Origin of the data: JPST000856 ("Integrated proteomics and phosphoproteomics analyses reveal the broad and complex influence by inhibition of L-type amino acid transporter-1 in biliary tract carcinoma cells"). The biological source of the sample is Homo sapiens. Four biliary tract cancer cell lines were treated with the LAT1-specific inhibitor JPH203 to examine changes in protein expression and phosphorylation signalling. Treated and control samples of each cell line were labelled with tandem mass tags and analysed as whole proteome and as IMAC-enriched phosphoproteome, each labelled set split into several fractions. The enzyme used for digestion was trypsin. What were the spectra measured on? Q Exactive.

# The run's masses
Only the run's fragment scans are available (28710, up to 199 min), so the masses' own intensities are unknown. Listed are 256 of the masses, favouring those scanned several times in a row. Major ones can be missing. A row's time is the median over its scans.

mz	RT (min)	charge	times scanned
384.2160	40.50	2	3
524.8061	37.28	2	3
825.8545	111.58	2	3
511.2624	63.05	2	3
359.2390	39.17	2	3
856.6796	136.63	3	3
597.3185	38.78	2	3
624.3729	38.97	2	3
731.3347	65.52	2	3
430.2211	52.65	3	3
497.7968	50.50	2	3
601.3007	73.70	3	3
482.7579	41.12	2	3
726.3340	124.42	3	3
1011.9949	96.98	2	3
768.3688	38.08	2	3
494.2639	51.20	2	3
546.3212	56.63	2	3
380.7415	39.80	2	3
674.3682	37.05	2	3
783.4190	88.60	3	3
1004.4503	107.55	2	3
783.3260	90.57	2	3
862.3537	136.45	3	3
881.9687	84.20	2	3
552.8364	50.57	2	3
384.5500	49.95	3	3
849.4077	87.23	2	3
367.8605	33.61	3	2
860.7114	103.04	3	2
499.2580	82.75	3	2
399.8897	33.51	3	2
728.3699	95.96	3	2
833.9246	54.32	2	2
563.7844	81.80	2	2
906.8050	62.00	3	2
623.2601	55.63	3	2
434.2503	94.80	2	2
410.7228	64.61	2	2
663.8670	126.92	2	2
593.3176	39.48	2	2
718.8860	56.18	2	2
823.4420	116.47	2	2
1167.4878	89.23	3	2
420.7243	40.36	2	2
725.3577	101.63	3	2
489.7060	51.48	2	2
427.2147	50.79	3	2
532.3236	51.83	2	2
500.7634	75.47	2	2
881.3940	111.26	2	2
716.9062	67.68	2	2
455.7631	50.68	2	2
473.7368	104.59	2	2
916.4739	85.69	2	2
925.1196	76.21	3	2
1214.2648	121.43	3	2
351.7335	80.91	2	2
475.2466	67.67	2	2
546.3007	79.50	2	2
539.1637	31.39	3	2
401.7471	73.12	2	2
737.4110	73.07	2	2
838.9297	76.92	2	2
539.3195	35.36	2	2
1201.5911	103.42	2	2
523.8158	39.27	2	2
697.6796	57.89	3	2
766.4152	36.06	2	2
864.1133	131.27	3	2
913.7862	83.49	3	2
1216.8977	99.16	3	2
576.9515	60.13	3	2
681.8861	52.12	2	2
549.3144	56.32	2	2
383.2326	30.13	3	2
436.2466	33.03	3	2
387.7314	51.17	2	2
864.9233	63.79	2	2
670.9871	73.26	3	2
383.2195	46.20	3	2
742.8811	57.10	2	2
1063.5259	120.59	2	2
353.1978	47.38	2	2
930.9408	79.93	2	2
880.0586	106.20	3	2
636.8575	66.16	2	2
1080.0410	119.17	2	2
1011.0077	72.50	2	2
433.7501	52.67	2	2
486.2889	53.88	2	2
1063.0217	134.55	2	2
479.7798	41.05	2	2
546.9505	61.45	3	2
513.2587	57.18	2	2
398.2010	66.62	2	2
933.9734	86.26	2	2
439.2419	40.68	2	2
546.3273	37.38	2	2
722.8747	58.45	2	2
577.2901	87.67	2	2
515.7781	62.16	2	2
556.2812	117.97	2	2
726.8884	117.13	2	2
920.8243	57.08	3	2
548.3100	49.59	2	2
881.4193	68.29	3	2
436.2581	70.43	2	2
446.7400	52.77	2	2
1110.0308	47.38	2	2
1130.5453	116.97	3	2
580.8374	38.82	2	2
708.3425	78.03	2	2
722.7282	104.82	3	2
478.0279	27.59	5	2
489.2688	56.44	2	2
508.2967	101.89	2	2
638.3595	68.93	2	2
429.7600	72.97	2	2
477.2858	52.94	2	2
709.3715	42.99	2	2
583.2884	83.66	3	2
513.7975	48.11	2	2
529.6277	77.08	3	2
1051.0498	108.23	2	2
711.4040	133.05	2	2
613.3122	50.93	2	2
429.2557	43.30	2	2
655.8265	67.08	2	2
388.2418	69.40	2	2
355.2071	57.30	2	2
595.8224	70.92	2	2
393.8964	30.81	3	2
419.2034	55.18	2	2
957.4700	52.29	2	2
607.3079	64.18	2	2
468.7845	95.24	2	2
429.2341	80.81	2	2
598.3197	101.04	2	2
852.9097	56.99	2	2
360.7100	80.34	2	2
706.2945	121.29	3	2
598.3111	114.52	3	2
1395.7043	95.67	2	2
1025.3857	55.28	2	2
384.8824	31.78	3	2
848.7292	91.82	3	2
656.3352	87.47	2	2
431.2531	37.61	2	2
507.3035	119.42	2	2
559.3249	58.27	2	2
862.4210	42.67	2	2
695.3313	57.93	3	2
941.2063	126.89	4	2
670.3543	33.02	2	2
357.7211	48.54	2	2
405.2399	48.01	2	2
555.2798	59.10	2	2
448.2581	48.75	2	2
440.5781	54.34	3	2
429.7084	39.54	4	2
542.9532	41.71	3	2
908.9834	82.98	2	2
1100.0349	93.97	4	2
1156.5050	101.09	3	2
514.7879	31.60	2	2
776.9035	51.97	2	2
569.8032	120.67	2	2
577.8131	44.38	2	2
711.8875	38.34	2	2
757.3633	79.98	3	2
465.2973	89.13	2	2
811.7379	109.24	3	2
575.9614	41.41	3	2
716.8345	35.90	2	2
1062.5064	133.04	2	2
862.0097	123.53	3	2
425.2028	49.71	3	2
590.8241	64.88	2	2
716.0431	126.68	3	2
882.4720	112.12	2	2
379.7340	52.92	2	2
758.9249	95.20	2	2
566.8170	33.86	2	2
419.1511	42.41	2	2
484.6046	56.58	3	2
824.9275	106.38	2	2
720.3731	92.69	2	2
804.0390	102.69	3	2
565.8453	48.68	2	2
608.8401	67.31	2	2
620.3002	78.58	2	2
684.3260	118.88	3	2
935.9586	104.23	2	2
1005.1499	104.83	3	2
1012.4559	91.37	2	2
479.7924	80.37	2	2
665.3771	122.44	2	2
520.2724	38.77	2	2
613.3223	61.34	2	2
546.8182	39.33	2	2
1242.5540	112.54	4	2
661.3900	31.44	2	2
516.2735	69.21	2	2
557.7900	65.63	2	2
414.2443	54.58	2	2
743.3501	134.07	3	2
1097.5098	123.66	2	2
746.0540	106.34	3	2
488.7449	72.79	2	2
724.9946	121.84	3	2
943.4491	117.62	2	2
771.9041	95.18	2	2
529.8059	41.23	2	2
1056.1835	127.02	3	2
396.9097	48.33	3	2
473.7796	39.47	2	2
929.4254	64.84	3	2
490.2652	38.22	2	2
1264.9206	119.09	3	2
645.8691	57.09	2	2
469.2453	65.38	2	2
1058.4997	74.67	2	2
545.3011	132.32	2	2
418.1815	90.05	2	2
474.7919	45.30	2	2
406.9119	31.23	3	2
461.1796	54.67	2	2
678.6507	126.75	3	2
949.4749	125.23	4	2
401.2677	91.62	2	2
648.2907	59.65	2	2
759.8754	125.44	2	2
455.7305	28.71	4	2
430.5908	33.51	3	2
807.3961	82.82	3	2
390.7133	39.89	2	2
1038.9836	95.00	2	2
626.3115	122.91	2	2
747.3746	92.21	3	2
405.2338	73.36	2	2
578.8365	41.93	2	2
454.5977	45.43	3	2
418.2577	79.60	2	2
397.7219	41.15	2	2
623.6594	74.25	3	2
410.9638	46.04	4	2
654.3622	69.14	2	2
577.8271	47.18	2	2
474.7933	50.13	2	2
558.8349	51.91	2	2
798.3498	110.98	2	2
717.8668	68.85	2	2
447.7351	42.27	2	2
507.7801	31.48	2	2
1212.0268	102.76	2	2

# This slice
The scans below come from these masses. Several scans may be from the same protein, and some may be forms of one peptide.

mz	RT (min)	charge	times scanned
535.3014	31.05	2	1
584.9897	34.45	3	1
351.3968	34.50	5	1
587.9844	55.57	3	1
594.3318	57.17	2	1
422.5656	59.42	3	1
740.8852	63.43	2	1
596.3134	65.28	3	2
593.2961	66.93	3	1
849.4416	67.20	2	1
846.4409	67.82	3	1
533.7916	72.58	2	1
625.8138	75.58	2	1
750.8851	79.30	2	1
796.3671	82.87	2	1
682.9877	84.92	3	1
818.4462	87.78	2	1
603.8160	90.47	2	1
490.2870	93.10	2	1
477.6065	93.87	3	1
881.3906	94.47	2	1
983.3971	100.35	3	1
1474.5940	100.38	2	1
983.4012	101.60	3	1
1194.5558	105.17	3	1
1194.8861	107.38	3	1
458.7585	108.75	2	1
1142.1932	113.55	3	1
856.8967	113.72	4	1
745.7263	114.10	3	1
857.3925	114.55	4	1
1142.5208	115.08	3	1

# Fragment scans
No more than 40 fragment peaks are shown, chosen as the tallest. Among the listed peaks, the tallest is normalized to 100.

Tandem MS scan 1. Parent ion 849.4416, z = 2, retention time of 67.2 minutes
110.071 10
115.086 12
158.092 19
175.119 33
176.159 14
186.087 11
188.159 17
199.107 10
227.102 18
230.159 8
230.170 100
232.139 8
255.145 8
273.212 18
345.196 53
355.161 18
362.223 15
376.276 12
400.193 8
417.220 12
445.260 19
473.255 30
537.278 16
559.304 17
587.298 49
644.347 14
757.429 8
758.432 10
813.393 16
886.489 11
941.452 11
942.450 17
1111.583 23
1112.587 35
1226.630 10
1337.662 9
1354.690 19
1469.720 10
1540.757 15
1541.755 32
Proposed peptide: [+229.1629]-DQNPEQLAGVGQGR
Confidence: confident
Protein: Protein timeless homolog (TIMELESS, Q9UNS1)
Peak annotations: 230.170 -> cleaved tag; 345.196 -> b1; 587.298 -> b3; 175.119 -> y1; 473.255 -> b2; 1111.583 -> y11; 445.260 -> a2; 158.092 -> y1-NH3; 227.102 -> int(PE); 355.161 -> int(PEQ); 559.304 -> a3; 813.393 -> b5; 644.347 -> y7; 417.220 -> y4; 941.452 -> b6; 186.087 -> int(GQ); 199.107 -> int(PE-CO); 232.139 -> y2; 400.193 -> y4-NH3; 757.429 -> y8

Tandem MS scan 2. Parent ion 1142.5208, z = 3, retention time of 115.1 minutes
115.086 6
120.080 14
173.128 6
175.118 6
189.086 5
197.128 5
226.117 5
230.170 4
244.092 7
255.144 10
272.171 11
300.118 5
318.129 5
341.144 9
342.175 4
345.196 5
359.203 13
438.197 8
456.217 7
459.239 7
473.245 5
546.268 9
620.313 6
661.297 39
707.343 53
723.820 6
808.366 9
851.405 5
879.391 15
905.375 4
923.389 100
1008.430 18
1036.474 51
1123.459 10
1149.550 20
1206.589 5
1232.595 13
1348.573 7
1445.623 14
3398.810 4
Proposed peptide: [+229.1629]-DNSDFDLLTVSETANEPPQDEGN[+0.9840]SFNSPR
Confidence: confident
Protein: Eukaryotic translation initiation factor 3 subunit D (EIF3D, O15371)
Peak annotations: 923.389 -> b6; 707.343 -> y6; 1036.474 -> b7; 661.297 -> b4; 1149.550 -> b8; 1008.430 -> y9; 879.391 -> y8; 1445.623 -> y13; 120.080 -> immonium F; 359.203 -> y3; 1232.595 -> b9-H2O; 272.171 -> y2; 255.144 -> y2-NH3; 1123.459 -> y10; 808.366 -> b5; 546.268 -> b3; 341.144 -> int(NEP); 438.197 -> int(NEPP); 1348.573 -> y12; 459.239 -> b2; 244.092 -> int(NE); 456.217 -> y4-NH3; 175.118 -> y1; 620.313 -> y5; 226.117 -> int(PQ); 300.118 -> int(SET-H2O); 473.245 -> y4; 345.196 -> b1; 318.129 -> int(SET); 342.175 -> y3-NH3; 230.170 -> cleaved tag; 905.375 -> b6-H2O

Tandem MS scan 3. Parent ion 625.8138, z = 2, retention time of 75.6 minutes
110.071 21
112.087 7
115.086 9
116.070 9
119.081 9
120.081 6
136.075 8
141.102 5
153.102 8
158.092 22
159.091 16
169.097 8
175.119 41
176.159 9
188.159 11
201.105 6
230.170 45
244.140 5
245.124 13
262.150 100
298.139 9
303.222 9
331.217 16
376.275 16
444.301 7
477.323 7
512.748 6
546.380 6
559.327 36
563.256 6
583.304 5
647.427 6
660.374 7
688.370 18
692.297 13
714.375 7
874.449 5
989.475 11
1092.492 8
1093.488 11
Proposed peptide: [+229.1629]-TLN[+0.9840]EWDSR
Confidence: confident
Protein: Eukaryotic translation initiation factor 3 subunit D (EIF3D, O15371)
Peak annotations: 262.150 -> y2; 230.170 -> cleaved tag; 175.119 -> y1; 559.327 -> b3; 158.092 -> y1-NH3; 688.370 -> b4; 159.091 -> immonium W; 331.217 -> b1; 692.297 -> y5; 245.124 -> y2-NH3; 989.475 -> b6; 303.222 -> a1; 444.301 -> b2; 660.374 -> a4; 112.087 -> immonium R-NH3; 563.256 -> y4; 244.140 -> y2-H2O; 874.449 -> b5

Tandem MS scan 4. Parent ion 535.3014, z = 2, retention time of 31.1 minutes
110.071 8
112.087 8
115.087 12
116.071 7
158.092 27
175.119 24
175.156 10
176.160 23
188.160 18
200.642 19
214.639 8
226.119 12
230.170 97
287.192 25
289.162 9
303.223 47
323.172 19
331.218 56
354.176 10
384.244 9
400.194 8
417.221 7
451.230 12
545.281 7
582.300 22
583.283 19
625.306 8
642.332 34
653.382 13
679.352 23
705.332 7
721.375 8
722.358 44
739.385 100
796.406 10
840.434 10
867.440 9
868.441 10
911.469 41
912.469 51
Proposed peptide: [+229.1629]-TPPQQGGR
Confidence: confident
Protein: Coiled-coil domain-containing protein 9 (CCDC9, Q9Y3X0)
Peak annotations: 739.385 -> y7; 230.170 -> cleaved tag; 331.218 -> b1; 303.223 -> a1; 722.358 -> y7-NH3; 642.332 -> y6; 158.092 -> y1-NH3; 175.119 -> y1; 323.172 -> int(PPQ); 653.382 -> b4; 226.119 -> int(PQ); 451.230 -> int(PPQQ); 354.176 -> int(PQQ); 289.162 -> y3; 112.087 -> immonium R-NH3; 625.306 -> y6-NH3; 400.194 -> y4-NH3; 545.281 -> y5; 417.221 -> y4

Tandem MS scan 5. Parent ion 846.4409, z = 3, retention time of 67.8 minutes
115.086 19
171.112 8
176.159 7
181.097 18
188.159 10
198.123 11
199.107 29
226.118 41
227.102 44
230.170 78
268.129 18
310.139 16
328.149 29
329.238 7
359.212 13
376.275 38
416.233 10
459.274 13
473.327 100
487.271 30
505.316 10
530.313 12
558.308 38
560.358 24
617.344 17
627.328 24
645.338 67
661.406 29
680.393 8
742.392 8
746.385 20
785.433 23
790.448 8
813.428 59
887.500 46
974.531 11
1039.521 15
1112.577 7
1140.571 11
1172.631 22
Proposed peptide: [+229.1629]-EGAASPAPETPQPTSPETSPK[+229.1629]
Confidence: confident
Protein: Coiled-coil domain-containing protein 9 (CCDC9, Q9Y3X0)
Peak annotations: 473.327 -> y2; 230.170 -> cleaved tag; 645.338 -> b5; 813.428 -> b7; 887.500 -> y6; 227.102 -> int(PE); 226.118 -> int(PQ); 558.308 -> b4; 376.275 -> y1; 487.271 -> b3; 328.149 -> int(PET); 661.406 -> y4; 199.107 -> int(TP); 627.328 -> b5-H2O; 560.358 -> y3; 785.433 -> a7; 1172.631 -> y9; 181.097 -> int(TP-H2O); 617.344 -> a5; 310.139 -> int(PET-H2O); 1039.521 -> b9; 359.212 -> b1; 459.274 -> a3; 530.313 -> a4; 198.123 -> int(PQ-CO); 1140.571 -> b10; 974.531 -> y7; 416.233 -> b2; 790.448 -> y5; 742.392 -> b6; 171.112 -> int(TP-CO); 1112.577 -> a10

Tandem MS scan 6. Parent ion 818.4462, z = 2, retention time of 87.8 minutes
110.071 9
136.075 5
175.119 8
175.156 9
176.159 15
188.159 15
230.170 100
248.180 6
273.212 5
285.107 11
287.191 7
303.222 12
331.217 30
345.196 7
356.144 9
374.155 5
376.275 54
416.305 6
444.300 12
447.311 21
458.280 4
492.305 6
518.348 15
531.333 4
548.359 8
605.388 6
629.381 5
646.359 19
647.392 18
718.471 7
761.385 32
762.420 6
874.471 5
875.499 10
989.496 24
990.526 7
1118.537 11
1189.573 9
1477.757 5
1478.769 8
Proposed peptide: [+229.1629]-TLSDDLDEAAK[+229.1629]
Confidence: confident
Protein: RNA cytidine acetyltransferase (NAT10, Q9H0A0)
Peak annotations: 230.170 -> cleaved tag; 376.275 -> y1; 761.385 -> b5; 331.217 -> b1; 989.496 -> b7; 447.311 -> y2; 646.359 -> b4; 647.392 -> y4; 518.348 -> y3; 303.222 -> a1; 444.300 -> b2; 1118.537 -> b8; 875.499 -> y6; 1189.573 -> b9; 990.526 -> y7; 762.420 -> y5; 416.305 -> a2; 874.471 -> b6; 629.381 -> y4-H2O; 531.333 -> b3

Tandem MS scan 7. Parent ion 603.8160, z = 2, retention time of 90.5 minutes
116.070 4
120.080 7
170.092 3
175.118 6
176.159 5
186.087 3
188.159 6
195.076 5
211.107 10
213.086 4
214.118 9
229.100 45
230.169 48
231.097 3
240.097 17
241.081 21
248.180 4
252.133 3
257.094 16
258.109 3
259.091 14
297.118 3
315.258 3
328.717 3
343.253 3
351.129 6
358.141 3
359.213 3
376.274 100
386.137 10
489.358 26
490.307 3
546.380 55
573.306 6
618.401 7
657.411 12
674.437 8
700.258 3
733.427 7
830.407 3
Proposed peptide: [+42.0106]-SVNMDELK[+229.1629]
Confidence: confident
Protein: UBA-like domain-containing protein 1 (UBALD1, Q8TB05)
Peak annotations: 376.274 -> y1; 230.169 -> cleaved tag; 489.358 -> y2; 211.107 -> b2-H2O; 618.401 -> y3; 733.427 -> y4; 700.258 -> b6-H2O

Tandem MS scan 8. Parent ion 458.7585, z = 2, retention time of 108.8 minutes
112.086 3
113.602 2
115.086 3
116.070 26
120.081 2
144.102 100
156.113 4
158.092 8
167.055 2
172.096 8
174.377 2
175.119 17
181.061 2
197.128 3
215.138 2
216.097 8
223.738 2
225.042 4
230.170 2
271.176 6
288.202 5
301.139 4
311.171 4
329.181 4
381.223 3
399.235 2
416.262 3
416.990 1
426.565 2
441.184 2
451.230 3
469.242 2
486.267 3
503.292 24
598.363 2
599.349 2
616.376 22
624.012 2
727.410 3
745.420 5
Proposed peptide: not identified

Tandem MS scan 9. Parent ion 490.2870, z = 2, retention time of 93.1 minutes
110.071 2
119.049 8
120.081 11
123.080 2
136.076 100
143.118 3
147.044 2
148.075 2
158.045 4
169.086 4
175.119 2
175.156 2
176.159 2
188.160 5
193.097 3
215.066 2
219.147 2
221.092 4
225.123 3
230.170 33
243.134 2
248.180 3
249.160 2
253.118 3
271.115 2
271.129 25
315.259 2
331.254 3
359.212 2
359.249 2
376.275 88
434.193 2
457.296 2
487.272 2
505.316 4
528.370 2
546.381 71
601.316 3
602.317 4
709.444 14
Proposed peptide: none found

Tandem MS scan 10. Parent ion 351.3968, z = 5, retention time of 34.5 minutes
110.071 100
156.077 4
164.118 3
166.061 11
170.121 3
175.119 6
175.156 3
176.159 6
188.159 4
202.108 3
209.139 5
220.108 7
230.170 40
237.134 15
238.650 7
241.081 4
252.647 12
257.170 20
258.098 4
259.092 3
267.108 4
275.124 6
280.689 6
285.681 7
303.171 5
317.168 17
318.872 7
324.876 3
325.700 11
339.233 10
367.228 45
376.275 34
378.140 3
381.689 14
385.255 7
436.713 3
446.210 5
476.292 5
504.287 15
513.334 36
Proposed peptide: [+229.1629]-HHEEEIVHHK[+229.1629]
Confidence: confident
Protein: ATPase inhibitor, mitochondrial (ATP5IF1, Q9UII2)
Peak annotations: 110.071 -> immonium H; 367.228 -> b1; 230.170 -> cleaved tag; 513.334 -> y2; 376.275 -> y1; 257.170 -> y2²⁺; 317.168 -> b3²⁺; 237.134 -> int(VH); 504.287 -> b2; 381.689 -> b4²⁺; 252.647 -> b2²⁺; 325.700 -> y3²⁺; 339.233 -> a1; 275.124 -> int(HH); 446.210 -> b5²⁺; 476.292 -> a2; 209.139 -> int(VH-CO); 241.081 -> int(EE-H2O); 267.108 -> int(HE); 259.092 -> int(EE)

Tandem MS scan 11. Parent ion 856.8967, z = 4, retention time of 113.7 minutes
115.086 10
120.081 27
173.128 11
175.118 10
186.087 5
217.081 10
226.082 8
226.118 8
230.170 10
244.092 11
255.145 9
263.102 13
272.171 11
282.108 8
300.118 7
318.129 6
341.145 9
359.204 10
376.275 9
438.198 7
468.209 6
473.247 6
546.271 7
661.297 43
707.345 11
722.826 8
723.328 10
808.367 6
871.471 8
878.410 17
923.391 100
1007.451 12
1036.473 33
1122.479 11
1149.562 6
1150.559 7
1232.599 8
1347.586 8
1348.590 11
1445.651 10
Compared with scan 2, this peptide measures about 0.98 Da lighter. The peaks in common include that scan's b6, b7, b8, y1, y2, y3, y4 and y6. Shifted by that mass: that scan's y8 to 878.410, y9 to 1007.451, y10 to 1122.479, y12 to 1347.586.
Proposed peptide: [+229.1629]-DNSDFDLLTVSETANEPPQDEGNSFNSPR
Confidence: confident
Protein: Eukaryotic translation initiation factor 3 subunit D (EIF3D, O15371)
Peak annotations: 923.391 -> b6; 661.297 -> b4; 1036.473 -> b7; 120.081 -> immonium F; 878.410 -> y8; 263.102 -> int(DF); 1007.451 -> y9; 272.171 -> y2; 1122.479 -> y10; 244.092 -> int(NE); 1348.590 -> y12+i; 707.345 -> y6; 723.328 -> y13²⁺+i; 175.118 -> y1; 230.170 -> cleaved tag; 217.081 -> int(SE); 359.204 -> y3; 341.145 -> int(NEP); 255.145 -> y2-NH3; 226.082 -> int(NE-H2O); 722.826 -> y13²⁺; 226.118 -> int(PQ); 1347.586 -> y12; 1232.599 -> b9-H2O; 546.271 -> b3; 438.198 -> int(NEPP); 1150.559 -> b8+i; 300.118 -> int(SET-H2O); 808.367 -> b5; 318.129 -> int(SET); 473.247 -> y4; 1149.562 -> b8; 186.087 -> int(AN)

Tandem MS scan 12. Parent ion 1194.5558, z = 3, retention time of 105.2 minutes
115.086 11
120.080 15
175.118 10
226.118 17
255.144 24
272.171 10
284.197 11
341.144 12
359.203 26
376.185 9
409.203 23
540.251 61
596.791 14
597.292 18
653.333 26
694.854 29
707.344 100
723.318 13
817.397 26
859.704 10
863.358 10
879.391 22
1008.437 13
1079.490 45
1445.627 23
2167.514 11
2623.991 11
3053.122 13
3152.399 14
Compared with scan 2, the neutral mass is about 156.11 Da heavier. Recurring here: that scan's y1, y2, y3, y6, y8, y9 and y13. Moved by the same mass: scan 2's b4 to 817.397 (b5 here), b6 to 1079.490 (b7 here).
Proposed peptide: [+229.1629]-RDNSDFDLLTVSETANEPPQDEGN[+0.9840]SFNSPR
Confidence: fairly confident
Protein: Eukaryotic translation initiation factor 3 subunit D (EIF3D, O15371)
Peak annotations: 707.344 -> y6; 540.251 -> b7²⁺; 1079.490 -> b7; 694.854 -> b10-H2O²⁺; 653.333 -> b9²⁺; 817.397 -> b5; 359.203 -> y3; 255.144 -> y2-NH3; 1445.627 -> y13; 409.203 -> b5²⁺; 879.391 -> y8; 597.292 -> b8²⁺+i; 226.118 -> int(PQ); 120.080 -> immonium F; 596.791 -> b8²⁺; 723.318 -> y13²⁺; 1008.437 -> y9; 341.144 -> int(NEP); 272.171 -> y2; 175.118 -> y1; 376.185 -> int(FDL)

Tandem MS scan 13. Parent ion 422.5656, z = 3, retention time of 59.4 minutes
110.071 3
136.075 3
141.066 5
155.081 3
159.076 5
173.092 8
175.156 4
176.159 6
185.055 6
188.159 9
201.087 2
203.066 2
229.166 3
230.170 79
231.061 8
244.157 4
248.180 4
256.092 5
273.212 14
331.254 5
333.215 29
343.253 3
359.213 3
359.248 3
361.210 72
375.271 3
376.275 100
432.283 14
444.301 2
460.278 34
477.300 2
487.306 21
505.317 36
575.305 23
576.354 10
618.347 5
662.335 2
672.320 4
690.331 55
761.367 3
Proposed peptide: [+229.1629]-MVN[+0.9840]DAEK[+229.1629]
Confidence: confident
Protein: Endoplasmic reticulum chaperone BiP (HSPA5, P11021)
Peak annotations: 376.275 -> y1; 230.170 -> cleaved tag; 361.210 -> b1; 690.331 -> b4; 505.317 -> y2; 460.278 -> b2; 333.215 -> a1; 575.305 -> b3; 487.306 -> y2-H2O; 432.283 -> a2; 576.354 -> y3; 231.061 -> int(N[+0.9840]D); 173.092 -> int(AE-CO); 672.320 -> b4-H2O; 244.157 -> y2-H2O²⁺; 359.248 -> y1-NH3; 761.367 -> b5; 201.087 -> int(AE); 662.335 -> a4; 203.066 -> int(N[+0.9840]D-CO)

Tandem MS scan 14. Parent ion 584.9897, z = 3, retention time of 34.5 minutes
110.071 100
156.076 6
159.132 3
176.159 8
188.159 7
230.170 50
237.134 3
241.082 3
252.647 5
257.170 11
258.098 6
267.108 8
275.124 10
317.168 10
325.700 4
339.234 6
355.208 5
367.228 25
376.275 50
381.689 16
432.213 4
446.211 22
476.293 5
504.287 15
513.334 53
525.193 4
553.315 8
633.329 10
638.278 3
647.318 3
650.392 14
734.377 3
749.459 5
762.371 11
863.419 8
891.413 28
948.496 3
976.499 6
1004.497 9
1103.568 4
Same neutral mass as scan 10, at another charge and at about the same time. Shared peaks include scan 10's b2²⁺, b3²⁺, b4²⁺, b5²⁺, y1, y2, y2²⁺ and y3²⁺.
Proposed peptide: [+229.1629]-HHEEEIVHHK[+229.1629]
Confidence: confident
Protein: ATPase inhibitor, mitochondrial (ATP5IF1, Q9UII2)
Peak annotations: 110.071 -> immonium H; 513.334 -> y2; 230.170 -> cleaved tag; 376.275 -> y1; 891.413 -> b5; 367.228 -> b1; 446.211 -> b5²⁺; 381.689 -> b4²⁺; 504.287 -> b2; 650.392 -> y3; 257.170 -> y2²⁺; 762.371 -> b4; 633.329 -> b3; 275.124 -> int(HH); 317.168 -> b3²⁺; 1004.497 -> b6; 863.419 -> a5; 267.108 -> int(HE); 339.234 -> a1; 976.499 -> a6; 252.647 -> b2²⁺; 476.293 -> a2; 749.459 -> y4; 525.193 -> int(HEEE); 1103.568 -> b7; 325.700 -> y3²⁺; 734.377 -> a4; 237.134 -> int(VH)

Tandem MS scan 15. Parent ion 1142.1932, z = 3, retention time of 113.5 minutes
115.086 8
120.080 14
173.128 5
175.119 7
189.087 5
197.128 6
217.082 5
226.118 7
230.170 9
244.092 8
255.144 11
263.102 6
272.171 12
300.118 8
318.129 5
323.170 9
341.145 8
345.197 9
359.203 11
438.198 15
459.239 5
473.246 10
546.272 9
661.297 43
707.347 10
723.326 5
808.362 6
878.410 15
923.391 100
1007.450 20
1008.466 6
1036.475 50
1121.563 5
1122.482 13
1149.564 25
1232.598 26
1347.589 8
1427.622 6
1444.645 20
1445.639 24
The same neutral mass as scan 11, at another charge and at about the same time. The peaks in common include scan 11's y2, y3, y4, y6, y8, y9, y10 and y12.
Proposed peptide: [+229.1629]-DNSDFDLLTVSETANEPPQDEGNSFNSPR
Confidence: confident
Protein: Eukaryotic translation initiation factor 3 subunit D (EIF3D, O15371)
Peak annotations: 923.391 -> b6; 1036.475 -> b7; 661.297 -> b4; 1232.598 -> b9-H2O; 1149.564 -> b8; 1445.639 -> y13+i; 1007.450 -> y9; 1444.645 -> y13; 438.198 -> int(NEPP); 878.410 -> y8; 120.080 -> immonium F; 1122.482 -> y10; 272.171 -> y2; 359.203 -> y3; 255.144 -> y2-NH3; 707.347 -> y6; 473.246 -> y4; 345.197 -> b1; 323.170 -> int(PPQ); 546.272 -> b3; 230.170 -> cleaved tag; 244.092 -> int(NE); 1347.589 -> y12; 341.145 -> int(NEP); 300.118 -> int(SET-H2O); 226.118 -> int(PQ); 175.119 -> y1; 808.362 -> b5; 1427.622 -> y13-NH3; 263.102 -> int(DF); 217.082 -> int(SE); 459.239 -> b2; 318.129 -> int(SET); 1121.563 -> a8; 189.087 -> int(SE-CO)

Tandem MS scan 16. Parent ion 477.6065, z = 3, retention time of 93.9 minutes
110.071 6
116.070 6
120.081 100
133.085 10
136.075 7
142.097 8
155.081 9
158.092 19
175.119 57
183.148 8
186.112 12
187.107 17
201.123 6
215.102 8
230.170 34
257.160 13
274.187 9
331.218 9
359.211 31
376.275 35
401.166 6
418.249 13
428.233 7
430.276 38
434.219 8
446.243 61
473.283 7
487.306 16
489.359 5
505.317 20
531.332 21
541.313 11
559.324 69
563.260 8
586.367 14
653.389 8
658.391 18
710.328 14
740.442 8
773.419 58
Proposed peptide: [+229.1629]-ESIVDVEGVVR
Confidence: confident
Protein: Aspartate--tRNA ligase, cytoplasmic (DARS1, P14868)
Peak annotations: 559.324 -> b3; 446.243 -> b2; 773.419 -> b5; 175.119 -> y1; 430.276 -> y4; 230.170 -> cleaved tag; 359.211 -> b1; 531.332 -> a3; 158.092 -> y1-NH3; 658.391 -> b4; 187.107 -> int(VD-CO); 418.249 -> a2; 257.160 -> y2-NH3; 541.313 -> b3-H2O; 331.218 -> a1; 274.187 -> y2; 215.102 -> int(VD); 428.233 -> b2-H2O; 201.123 -> int(SI); 401.166 -> int(DVEG)

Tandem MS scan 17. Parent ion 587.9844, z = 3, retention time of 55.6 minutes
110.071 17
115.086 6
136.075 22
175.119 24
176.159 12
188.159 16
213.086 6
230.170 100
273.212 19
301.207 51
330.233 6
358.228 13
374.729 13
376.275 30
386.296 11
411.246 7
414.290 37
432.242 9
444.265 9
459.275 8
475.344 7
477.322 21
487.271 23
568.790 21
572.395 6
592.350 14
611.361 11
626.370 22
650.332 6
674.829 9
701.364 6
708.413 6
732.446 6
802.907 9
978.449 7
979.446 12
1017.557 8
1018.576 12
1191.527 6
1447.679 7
Proposed peptide: [+229.1629]-ALPDSGEDRDTK[+229.1629]
Confidence: confident
Protein: Striatin (STRN, O43815)
Peak annotations: 230.170 -> cleaved tag; 301.207 -> b1; 414.290 -> b2; 376.275 -> y1; 626.370 -> b4; 568.790 -> y8²⁺; 477.322 -> y2; 273.212 -> a1; 592.350 -> y3; 374.729 -> y4²⁺; 386.296 -> a2; 432.242 -> y5²⁺; 674.829 -> y10²⁺; 213.086 -> int(PD)

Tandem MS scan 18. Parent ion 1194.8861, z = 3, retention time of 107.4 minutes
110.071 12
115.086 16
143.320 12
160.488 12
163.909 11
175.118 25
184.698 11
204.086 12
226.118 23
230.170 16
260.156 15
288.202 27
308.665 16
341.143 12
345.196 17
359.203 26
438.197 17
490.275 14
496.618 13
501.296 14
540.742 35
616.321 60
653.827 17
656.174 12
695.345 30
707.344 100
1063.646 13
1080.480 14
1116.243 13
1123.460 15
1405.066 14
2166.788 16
Against scan 12, this peptide measures about 0.99 Da heavier. Shared peaks include scan 12's y1, y3 and y6. Moved by the same mass, divided by the ion's charge: scan 12's b7 to 1080.480, b7²⁺ to 540.742, b9²⁺ to 653.827.
Proposed peptide: [+229.1629]-RDN[+0.9840]SDFDLLTVSETANEPPQDEGN[+0.9840]SFNSPR
Confidence: leaning
Other possibilities: [+229.1629]-RDN[+0.9840]SDFDLLTVSETANEPPQDEGNSFNSPR with an M+1 precursor (doubtful)
Protein: Eukaryotic translation initiation factor 3 subunit D (EIF3D, O15371)
Peak annotations (first sequence): 707.344 -> y6; 616.321 -> b3; 540.742 -> b7²⁺; 695.345 -> b10-H2O²⁺; 359.203 -> y3; 175.118 -> y1; 226.118 -> int(PQ); 653.827 -> b9²⁺; 438.197 -> int(NEPP); 308.665 -> b3²⁺; 230.170 -> cleaved tag; 1123.460 -> y10; 501.296 -> b2; 1080.480 -> b7; 341.143 -> int(NEP)

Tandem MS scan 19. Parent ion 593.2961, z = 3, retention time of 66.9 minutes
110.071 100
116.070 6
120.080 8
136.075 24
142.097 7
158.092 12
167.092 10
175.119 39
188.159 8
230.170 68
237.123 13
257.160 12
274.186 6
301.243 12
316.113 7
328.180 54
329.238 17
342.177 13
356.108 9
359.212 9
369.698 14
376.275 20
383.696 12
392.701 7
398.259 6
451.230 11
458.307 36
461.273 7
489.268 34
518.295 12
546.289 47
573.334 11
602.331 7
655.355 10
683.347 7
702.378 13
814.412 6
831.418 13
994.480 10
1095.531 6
Proposed peptide: [+229.1629]-VC[+57.0215]GHTYEEDAIVR
Confidence: confident
Protein: E3 SUMO-protein ligase NSE2 (NSMCE2, Q96MF7)
Peak annotations: 110.071 -> immonium H; 230.170 -> cleaved tag; 546.289 -> b3; 175.119 -> y1; 458.307 -> y4; 489.268 -> b2; 136.075 -> immonium Y; 329.238 -> b1; 702.378 -> y6; 831.418 -> y7; 342.177 -> b4²⁺; 301.243 -> a1; 257.160 -> y2-NH3; 158.092 -> y1-NH3; 383.696 -> b5-H2O²⁺; 518.295 -> a3; 573.334 -> y5; 994.480 -> y8; 655.355 -> a4; 316.113 -> int(EDA); 392.701 -> b5²⁺; 461.273 -> a2; 683.347 -> b4; 1095.531 -> y9; 274.186 -> y2

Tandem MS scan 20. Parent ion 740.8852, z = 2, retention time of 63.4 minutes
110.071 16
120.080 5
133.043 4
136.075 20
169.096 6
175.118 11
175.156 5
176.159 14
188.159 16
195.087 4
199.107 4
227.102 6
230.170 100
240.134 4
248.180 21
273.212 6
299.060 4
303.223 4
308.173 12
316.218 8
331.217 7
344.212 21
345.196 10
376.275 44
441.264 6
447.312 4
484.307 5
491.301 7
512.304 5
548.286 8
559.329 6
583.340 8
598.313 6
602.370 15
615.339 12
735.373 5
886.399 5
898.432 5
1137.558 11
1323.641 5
Proposed peptide: [+229.1629]-NPAAYEN[+0.9840]DK[+229.1629]
Confidence: fairly confident
Protein: Cytochrome b-c1 complex subunit 8 (UQCRQ, O14949)
Peak annotations: 230.170 -> cleaved tag; 376.275 -> y1; 344.212 -> b1; 136.075 -> immonium Y; 1137.558 -> y8; 316.218 -> a1; 583.340 -> b4; 491.301 -> y2; 441.264 -> b2; 735.373 -> y4; 512.304 -> b3; 898.432 -> y5; 484.307 -> a3; 240.134 -> int(PAA)

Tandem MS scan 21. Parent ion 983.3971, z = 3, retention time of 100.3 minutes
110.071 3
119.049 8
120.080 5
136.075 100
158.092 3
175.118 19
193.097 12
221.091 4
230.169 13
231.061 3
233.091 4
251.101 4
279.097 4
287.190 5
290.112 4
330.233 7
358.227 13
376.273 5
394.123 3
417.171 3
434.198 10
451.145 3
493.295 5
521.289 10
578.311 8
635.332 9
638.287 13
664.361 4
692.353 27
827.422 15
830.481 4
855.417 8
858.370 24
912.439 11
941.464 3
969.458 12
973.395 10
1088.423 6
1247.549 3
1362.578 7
Proposed peptide: [+229.1629]-GAYGGGYGGYDDYN[+0.9840]GYN[+0.9840]DGYGFGSDR
Confidence: fairly confident
Protein: Heterogeneous nuclear ribonucleoprotein H (HNRNPH1, P31943)
Peak annotations: 136.075 -> immonium Y; 692.353 -> b6; 858.370 -> y8; 175.118 -> y1; 827.422 -> a7; 230.169 -> cleaved tag; 358.227 -> b2; 638.287 -> y6; 193.097 -> int(YG-CO); 969.458 -> b9; 912.439 -> b8; 521.289 -> b3; 434.198 -> y4; 973.395 -> y9; 635.332 -> b5; 855.417 -> b7; 578.311 -> b4; 1362.578 -> b12; 330.233 -> a2; 1088.423 -> y10; 287.190 -> b1; 120.080 -> immonium F; 493.295 -> a3; 251.101 -> int(YD-CO); 221.091 -> int(YG); 664.361 -> a6; 279.097 -> int(YD); 158.092 -> y1-NH3; 394.123 -> int(YDD); 1247.549 -> b11; 941.464 -> a9; 231.061 -> int(DD); 417.171 -> y4-NH3; 451.145 -> int(GYDD)

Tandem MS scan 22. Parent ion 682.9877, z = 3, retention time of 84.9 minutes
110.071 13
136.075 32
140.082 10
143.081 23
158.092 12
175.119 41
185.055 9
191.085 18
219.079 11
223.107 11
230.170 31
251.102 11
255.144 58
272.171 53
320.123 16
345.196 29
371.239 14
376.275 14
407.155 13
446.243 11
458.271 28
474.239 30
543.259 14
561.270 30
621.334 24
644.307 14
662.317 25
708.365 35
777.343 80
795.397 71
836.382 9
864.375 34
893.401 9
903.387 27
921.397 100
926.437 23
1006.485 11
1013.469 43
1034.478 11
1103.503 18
Proposed peptide: [+229.1629]-DESTDSGLSMSSYSVPR
Confidence: confident
Protein: Transcriptional coactivator YAP1 (YAP1, P46937)
Peak annotations: 921.397 -> b7; 777.343 -> b5; 795.397 -> y7; 255.144 -> y2-NH3; 272.171 -> y2; 1013.469 -> y9; 175.119 -> y1; 708.365 -> y6; 864.375 -> b6; 136.075 -> immonium Y; 230.170 -> cleaved tag; 561.270 -> b3; 474.239 -> b2; 345.196 -> b1; 458.271 -> y4; 903.387 -> b7-H2O; 662.317 -> b4; 621.334 -> y5; 926.437 -> y8; 191.085 -> int(SM-CO); 1103.503 -> b9-H2O; 644.307 -> b4-H2O; 371.239 -> y3; 543.259 -> b3-H2O; 158.092 -> y1-NH3; 1006.485 -> a8; 219.079 -> int(SM); 446.243 -> a2; 251.102 -> int(SY); 1034.478 -> b8; 223.107 -> int(SY-CO); 836.382 -> a6; 893.401 -> a7

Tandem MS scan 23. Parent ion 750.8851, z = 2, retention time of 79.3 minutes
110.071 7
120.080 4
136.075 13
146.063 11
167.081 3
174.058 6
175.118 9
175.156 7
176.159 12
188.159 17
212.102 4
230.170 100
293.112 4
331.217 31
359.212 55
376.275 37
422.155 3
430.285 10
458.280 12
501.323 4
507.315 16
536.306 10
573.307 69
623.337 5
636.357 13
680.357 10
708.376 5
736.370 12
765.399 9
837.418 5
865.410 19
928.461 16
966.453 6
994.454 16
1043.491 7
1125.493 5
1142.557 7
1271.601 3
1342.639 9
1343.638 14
Proposed peptide: [+229.1629]-EVDYEEMK[+229.1629]
Confidence: confident
Protein: Desmoglein-2 (DSG2, Q14126)
Peak annotations: 230.170 -> cleaved tag; 573.307 -> b3; 359.212 -> b1; 376.275 -> y1; 331.217 -> a1; 865.410 -> b5; 928.461 -> y5; 994.454 -> b6; 507.315 -> y2; 636.357 -> y3; 136.075 -> immonium Y; 736.370 -> b4; 458.280 -> b2; 430.285 -> a2; 765.399 -> y4; 1142.557 -> y7; 1043.491 -> y6; 966.453 -> a6; 837.418 -> a5; 1125.493 -> b7; 708.376 -> a4; 293.112 -> int(YE); 422.155 -> int(YEE)

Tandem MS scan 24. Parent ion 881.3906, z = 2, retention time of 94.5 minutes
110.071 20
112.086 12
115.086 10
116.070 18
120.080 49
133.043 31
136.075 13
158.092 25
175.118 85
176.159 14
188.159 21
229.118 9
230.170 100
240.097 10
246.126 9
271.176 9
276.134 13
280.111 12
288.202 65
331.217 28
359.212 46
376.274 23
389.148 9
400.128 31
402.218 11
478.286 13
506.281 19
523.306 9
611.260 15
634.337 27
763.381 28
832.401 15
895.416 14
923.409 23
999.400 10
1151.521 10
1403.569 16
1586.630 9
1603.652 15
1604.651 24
Proposed peptide: [+229.1629]-EFQEC[+57.0215]VEC[+57.0215]FER
Confidence: confident
Protein: Tetratricopeptide repeat protein 27 (TTC27, Q6P3X3)
Peak annotations: 230.170 -> cleaved tag; 175.118 -> y1; 120.080 -> immonium F; 359.212 -> b1; 133.043 -> immonium C(cam); 331.217 -> a1; 763.381 -> b4; 634.337 -> b3; 158.092 -> y1-NH3; 923.409 -> b5; 506.281 -> b2; 1403.569 -> y10; 611.260 -> y4; 895.416 -> a5; 276.134 -> int(FQ); 478.286 -> a2; 112.086 -> immonium R-NH3; 1151.521 -> b7; 999.400 -> y7; 229.118 -> int(VE); 389.148 -> int(EC[+57.0215]V)

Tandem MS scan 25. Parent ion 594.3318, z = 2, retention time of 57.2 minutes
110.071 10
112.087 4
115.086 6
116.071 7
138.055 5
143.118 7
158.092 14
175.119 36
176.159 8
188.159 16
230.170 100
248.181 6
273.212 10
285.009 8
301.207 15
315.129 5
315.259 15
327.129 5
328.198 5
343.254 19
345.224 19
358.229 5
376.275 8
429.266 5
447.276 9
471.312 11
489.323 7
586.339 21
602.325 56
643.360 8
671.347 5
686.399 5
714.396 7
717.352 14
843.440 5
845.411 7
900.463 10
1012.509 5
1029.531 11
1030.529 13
Proposed peptide: [+229.1629]-IQN[+0.9840]GAQ[+0.9840]GIR
Confidence: confident
Protein: Heterogeneous nuclear ribonucleoprotein H (HNRNPH1, P31943)
Peak annotations: 230.170 -> cleaved tag; 602.325 -> y6; 175.119 -> y1; 586.339 -> b3; 345.224 -> y3; 343.254 -> b1; 315.259 -> a1; 158.092 -> y1-NH3; 717.352 -> y7; 471.312 -> b2; 900.463 -> b7; 643.360 -> b4; 714.396 -> b5; 845.411 -> y8; 686.399 -> a5; 328.198 -> y3-NH3; 315.129 -> int(GAQ[+0.9840]G); 843.440 -> b6; 112.087 -> immonium R-NH3

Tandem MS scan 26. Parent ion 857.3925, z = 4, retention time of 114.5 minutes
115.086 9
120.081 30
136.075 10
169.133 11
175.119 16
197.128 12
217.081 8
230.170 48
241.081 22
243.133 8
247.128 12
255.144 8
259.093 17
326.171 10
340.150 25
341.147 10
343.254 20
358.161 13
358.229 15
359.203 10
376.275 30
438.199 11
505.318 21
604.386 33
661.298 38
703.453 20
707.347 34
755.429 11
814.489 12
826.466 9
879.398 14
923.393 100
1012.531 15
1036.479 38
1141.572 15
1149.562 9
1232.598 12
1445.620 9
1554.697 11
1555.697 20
Proposed peptide: [+229.1629]-DNSDFDLLTVSETANEPPQDEGN[+0.9840]SFNSPR with an M+1 precursor
Confidence: fairly confident
Protein: Eukaryotic translation initiation factor 3 subunit D (EIF3D, O15371)
Peak annotations: 923.393 -> b6; 230.170 -> cleaved tag; 661.298 -> b4; 1036.479 -> b7; 707.347 -> y6; 120.081 -> immonium F; 175.119 -> y1; 879.398 -> y8; 1232.598 -> b9-H2O; 438.199 -> int(NEPP); 359.203 -> y3; 341.147 -> int(NEP); 1149.562 -> b8; 1445.620 -> y13; 255.144 -> y2-NH3; 217.081 -> int(SE)

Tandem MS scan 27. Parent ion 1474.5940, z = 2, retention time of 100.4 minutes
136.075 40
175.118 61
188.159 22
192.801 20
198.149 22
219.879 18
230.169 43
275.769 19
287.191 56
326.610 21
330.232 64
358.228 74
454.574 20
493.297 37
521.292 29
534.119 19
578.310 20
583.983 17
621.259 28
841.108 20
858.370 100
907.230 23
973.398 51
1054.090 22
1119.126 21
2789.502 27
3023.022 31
Same neutral mass as scan 21, at another charge and at about the same time. Shared peaks include scan 21's b1, b2, b3, b4, y1, y8 and y9.
Proposed peptide: [+229.1629]-GAYGGGYGGYDDYN[+0.9840]GYN[+0.9840]DGYGFGSDR
Confidence: tentative
Other possibilities: [+229.1629]-GAYGGGYGGYDDYNGYN[+0.9840]DGYGFGSDR with an M+1 precursor (doubtful)
Protein: Heterogeneous nuclear ribonucleoprotein H (HNRNPH1, P31943), if the peptide is right
Peak annotations (first sequence): 858.370 -> y8; 358.228 -> b2; 330.232 -> a2; 175.118 -> y1; 287.191 -> b1; 973.398 -> y9; 230.169 -> cleaved tag; 136.075 -> immonium Y; 493.297 -> a3; 521.292 -> b3; 621.259 -> y6-NH3; 578.310 -> b4

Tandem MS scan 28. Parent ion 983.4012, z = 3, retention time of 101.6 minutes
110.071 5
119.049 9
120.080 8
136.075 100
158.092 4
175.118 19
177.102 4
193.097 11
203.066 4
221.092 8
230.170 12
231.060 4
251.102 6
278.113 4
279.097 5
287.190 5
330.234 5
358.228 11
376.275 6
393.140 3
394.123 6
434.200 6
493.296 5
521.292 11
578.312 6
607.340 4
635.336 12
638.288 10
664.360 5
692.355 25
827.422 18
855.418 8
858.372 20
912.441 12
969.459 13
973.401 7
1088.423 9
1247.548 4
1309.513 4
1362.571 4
Proposed peptide: [+229.1629]-GAYGGGYGGYDDYNGYN[+0.9840]DGYGFGSDR with an M+1 precursor
Confidence: tentative
Other possibilities: [+229.1629]-GAYGGGYGGYDDYN[+0.9840]GYN[+0.9840]DGYGFGSDR (doubtful); [+229.1629]-GAYGGGYGGYDDYN[+0.9840]GYNDGYGFGSDR with an M+1 precursor (doubtful)
Protein: Heterogeneous nuclear ribonucleoprotein H (HNRNPH1, P31943)
Peak annotations (first sequence): 136.075 -> immonium Y; 692.355 -> b6; 858.372 -> y8; 175.118 -> y1; 827.422 -> a7; 969.459 -> b9; 230.170 -> cleaved tag; 912.441 -> b8; 635.336 -> b5; 358.228 -> b2; 521.292 -> b3; 193.097 -> int(YG-CO); 638.288 -> y6; 1088.423 -> y10; 855.418 -> b7; 120.080 -> immonium F; 221.092 -> int(YG); 973.401 -> y9; 251.102 -> int(YD-CO); 578.312 -> b4; 434.200 -> y4; 394.123 -> int(YDD); 287.190 -> b1; 493.296 -> a3; 330.234 -> a2; 664.360 -> a6; 279.097 -> int(YD); 278.113 -> int(YN); 203.066 -> int(SD); 607.340 -> a5; 158.092 -> y1-NH3; 231.060 -> int(DD); 1247.548 -> b11; 1362.571 -> b12; 393.140 -> int(DYN)

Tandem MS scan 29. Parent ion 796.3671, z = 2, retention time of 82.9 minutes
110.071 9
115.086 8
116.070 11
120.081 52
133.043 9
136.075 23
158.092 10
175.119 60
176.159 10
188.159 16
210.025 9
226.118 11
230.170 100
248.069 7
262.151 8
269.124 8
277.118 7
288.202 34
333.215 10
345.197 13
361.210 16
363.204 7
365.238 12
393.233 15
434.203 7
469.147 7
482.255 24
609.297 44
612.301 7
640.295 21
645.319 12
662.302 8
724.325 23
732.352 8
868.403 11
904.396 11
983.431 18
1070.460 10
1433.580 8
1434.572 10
Proposed peptide: [+229.1629]-YSC[+57.0215]IDDSAFER
Confidence: confident
Protein: mRNA (2'-O-methyladenosine-N(6)-)-methyltransferase (PCIF1, Q9H4Z3)
Peak annotations: 230.170 -> cleaved tag; 175.119 -> y1; 120.081 -> immonium F; 609.297 -> y5; 724.325 -> y6; 136.075 -> immonium Y; 640.295 -> b3; 983.431 -> b6; 393.233 -> b1; 365.238 -> a1; 868.403 -> b5; 1070.460 -> b7; 158.092 -> y1-NH3; 133.043 -> immonium C(cam); 277.118 -> int(FE); 612.301 -> a3; 248.069 -> int(SC[+57.0215]); 434.203 -> y3-NH3

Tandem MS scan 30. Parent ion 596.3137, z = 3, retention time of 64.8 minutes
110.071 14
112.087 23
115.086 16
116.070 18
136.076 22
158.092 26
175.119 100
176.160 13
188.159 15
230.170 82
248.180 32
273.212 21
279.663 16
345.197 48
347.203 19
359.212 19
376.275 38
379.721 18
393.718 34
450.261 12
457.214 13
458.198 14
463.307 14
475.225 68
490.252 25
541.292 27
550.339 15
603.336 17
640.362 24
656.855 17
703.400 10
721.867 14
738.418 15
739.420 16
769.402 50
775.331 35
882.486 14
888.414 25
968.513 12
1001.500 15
Proposed peptide: [+229.1629]-N[+0.9840]GRVEIIANDQGN[+0.9840]R
Confidence: confident
Protein: Endoplasmic reticulum chaperone BiP (HSPA5, P11021)
Peak annotations: 175.119 -> y1; 230.170 -> cleaved tag; 475.225 -> y4; 769.402 -> b5-NH3; 345.197 -> b1; 775.331 -> y7; 393.718 -> b5²⁺; 541.292 -> b3-NH3; 158.092 -> y1-NH3; 888.414 -> y8; 640.362 -> b4-NH3; 112.087 -> immonium R-NH3; 656.855 -> b10²⁺; 279.663 -> b3²⁺; 1001.500 -> y9; 458.198 -> y4-NH3; 882.486 -> b6-NH3; 721.867 -> y13²⁺; 457.214 -> y4-H2O; 450.261 -> b6²⁺

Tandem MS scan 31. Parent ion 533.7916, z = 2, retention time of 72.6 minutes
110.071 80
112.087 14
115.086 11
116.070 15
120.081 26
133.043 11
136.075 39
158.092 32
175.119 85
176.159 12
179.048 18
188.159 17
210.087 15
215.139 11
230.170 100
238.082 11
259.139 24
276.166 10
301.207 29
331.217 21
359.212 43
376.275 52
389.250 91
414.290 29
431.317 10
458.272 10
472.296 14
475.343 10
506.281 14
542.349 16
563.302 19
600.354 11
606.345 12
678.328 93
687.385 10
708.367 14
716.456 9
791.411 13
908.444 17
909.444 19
Proposed peptide: [+229.1629]-EFGN[+0.9840]LTR
Confidence: confident
Protein: Cytochrome b-c1 complex subunit 8 (UQCRQ, O14949)
Peak annotations: 230.170 -> cleaved tag; 678.328 -> b4; 389.250 -> y3; 175.119 -> y1; 359.212 -> b1; 158.092 -> y1-NH3; 120.081 -> immonium F; 259.139 -> y2-NH3; 331.217 -> a1; 563.302 -> b3; 506.281 -> b2; 708.367 -> y6; 112.087 -> immonium R-NH3; 791.411 -> b5; 215.139 -> int(LT); 276.166 -> y2

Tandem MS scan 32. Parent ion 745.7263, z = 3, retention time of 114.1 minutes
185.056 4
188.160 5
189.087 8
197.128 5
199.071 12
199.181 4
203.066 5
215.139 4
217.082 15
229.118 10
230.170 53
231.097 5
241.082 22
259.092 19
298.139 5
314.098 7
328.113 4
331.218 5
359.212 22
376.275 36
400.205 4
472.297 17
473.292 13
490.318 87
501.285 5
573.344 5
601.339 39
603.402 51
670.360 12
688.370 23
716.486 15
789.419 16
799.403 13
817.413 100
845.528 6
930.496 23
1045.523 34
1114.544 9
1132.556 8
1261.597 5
Proposed peptide: [+229.1629]-EIESEIDSEEELINK[+229.1629]
Confidence: confident
Protein: DNA replication licensing factor MCM6 (MCM6, Q14566)
Peak annotations: 817.413 -> b5; 490.318 -> y2; 230.170 -> cleaved tag; 603.402 -> y3; 601.339 -> b3; 376.275 -> y1; 1045.523 -> b7; 688.370 -> b4; 930.496 -> b6; 359.212 -> b1; 241.082 -> int(EE-H2O); 259.092 -> int(EE); 472.297 -> b2; 789.419 -> a5; 217.082 -> int(ES); 716.486 -> y4; 473.292 -> y2-NH3; 799.403 -> b5-H2O; 199.071 -> int(ES-H2O); 670.360 -> b4-H2O; 229.118 -> int(ID); 1114.544 -> b8-H2O; 189.087 -> int(ES-CO); 1132.556 -> b8; 845.528 -> y5; 331.218 -> a1; 231.097 -> int(EE-CO); 1261.597 -> b9; 203.066 -> int(DS); 573.344 -> a3; 185.056 -> int(DS-H2O)

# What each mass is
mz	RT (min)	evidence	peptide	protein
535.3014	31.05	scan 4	[+229.1629]-TPPQQGGR	CCDC9
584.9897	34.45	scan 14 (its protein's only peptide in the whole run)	[+229.1629]-HHEEEIVHHK[+229.1629]	ATP5IF1 (rests on one peptide)
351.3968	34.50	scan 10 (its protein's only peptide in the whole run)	[+229.1629]-HHEEEIVHHK[+229.1629]	ATP5IF1 (rests on one peptide)
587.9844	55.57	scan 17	[+229.1629]-ALPDSGEDRDTK[+229.1629]	STRN
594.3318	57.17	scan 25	[+229.1629]-IQN[+0.9840]GAQ[+0.9840]GIR	HNRNPH1
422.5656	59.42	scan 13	[+229.1629]-MVN[+0.9840]DAEK[+229.1629]	HSPA5
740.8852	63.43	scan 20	[+229.1629]-NPAAYEN[+0.9840]DK[+229.1629]	UQCRQ
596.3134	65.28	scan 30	[+229.1629]-N[+0.9840]GRVEIIANDQGN[+0.9840]R	HSPA5
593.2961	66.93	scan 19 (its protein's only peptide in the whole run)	[+229.1629]-VC[+57.0215]GHTYEEDAIVR	NSMCE2 (rests on one peptide)
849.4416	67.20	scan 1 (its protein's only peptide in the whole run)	[+229.1629]-DQNPEQLAGVGQGR	TIMELESS (rests on one peptide)
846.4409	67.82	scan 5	[+229.1629]-EGAASPAPETPQPTSPETSPK[+229.1629]	CCDC9
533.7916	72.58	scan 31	[+229.1629]-EFGN[+0.9840]LTR	UQCRQ
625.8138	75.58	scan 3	[+229.1629]-TLN[+0.9840]EWDSR	EIF3D
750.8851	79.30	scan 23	[+229.1629]-EVDYEEMK[+229.1629]	DSG2
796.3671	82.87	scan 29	[+229.1629]-YSC[+57.0215]IDDSAFER	PCIF1
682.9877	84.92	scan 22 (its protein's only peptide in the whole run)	[+229.1629]-DESTDSGLSMSSYSVPR	YAP1 (rests on one peptide)
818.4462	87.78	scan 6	[+229.1629]-TLSDDLDEAAK[+229.1629]	NAT10
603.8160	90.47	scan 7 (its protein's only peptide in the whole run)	[+42.0106]-SVNMDELK[+229.1629]	UBALD1 (rests on one peptide)
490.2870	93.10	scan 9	unknown	-
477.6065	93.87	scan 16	[+229.1629]-ESIVDVEGVVR	DARS1
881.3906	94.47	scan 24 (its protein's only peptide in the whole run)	[+229.1629]-EFQEC[+57.0215]VEC[+57.0215]FER	TTC27 (rests on one peptide)
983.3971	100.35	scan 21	[+229.1629]-GAYGGGYGGYDDYN[+0.9840]GYN[+0.9840]DGYGFGSDR	HNRNPH1
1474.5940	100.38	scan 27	[+229.1629]-GAYGGGYGGYDDYN[+0.9840]GYN[+0.9840]DGYGFGSDR (uncertain)	HNRNPH1, if the peptide is right
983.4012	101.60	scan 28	[+229.1629]-GAYGGGYGGYDDYNGYN[+0.9840]DGYGFGSDR with an M+1 precursor (uncertain)	HNRNPH1
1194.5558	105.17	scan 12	[+229.1629]-RDNSDFDLLTVSETANEPPQDEGN[+0.9840]SFNSPR	EIF3D
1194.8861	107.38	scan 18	[+229.1629]-RDN[+0.9840]SDFDLLTVSETANEPPQDEGN[+0.9840]SFNSPR (uncertain)	EIF3D
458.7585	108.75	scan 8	unknown	-
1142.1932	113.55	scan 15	[+229.1629]-DNSDFDLLTVSETANEPPQDEGNSFNSPR	EIF3D
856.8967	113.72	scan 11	[+229.1629]-DNSDFDLLTVSETANEPPQDEGNSFNSPR	EIF3D
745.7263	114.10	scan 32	[+229.1629]-EIESEIDSEEELINK[+229.1629]	MCM6
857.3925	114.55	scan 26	[+229.1629]-DNSDFDLLTVSETANEPPQDEGN[+0.9840]SFNSPR with an M+1 precursor	EIF3D
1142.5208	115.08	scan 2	[+229.1629]-DNSDFDLLTVSETANEPPQDEGN[+0.9840]SFNSPR	EIF3D

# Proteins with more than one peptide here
- Scans 2, 3, 11, 12, 15, 18 and 26: 3 peptides of Eukaryotic translation initiation factor 3 subunit D (EIF3D, O15371). These scans cover residues 281-310 and 395-402 of its 548 residues.
- Scans 4 and 5: 2 peptides of Coiled-coil domain-containing protein 9 (CCDC9, Q9Y3X0). These scans cover residues 95-102 and 372-392 of its 531 residues.
- Scans 13 and 30: 2 peptides of Endoplasmic reticulum chaperone BiP (HSPA5, P11021). These scans cover residues 47-60 and 541-547 of its 654 residues.
- Scans 20 and 31: 2 peptides of Cytochrome b-c1 complex subunit 8 (UQCRQ, O14949). These scans cover residues 4-10 and 74-82 of its 82 residues.
- Scans 21, 25 and 28: 2 peptides of Heterogeneous nuclear ribonucleoprotein H (HNRNPH1, P31943). These scans cover residues 36-44 and 234-259 of its 449 residues. Scan 27 may belong here too.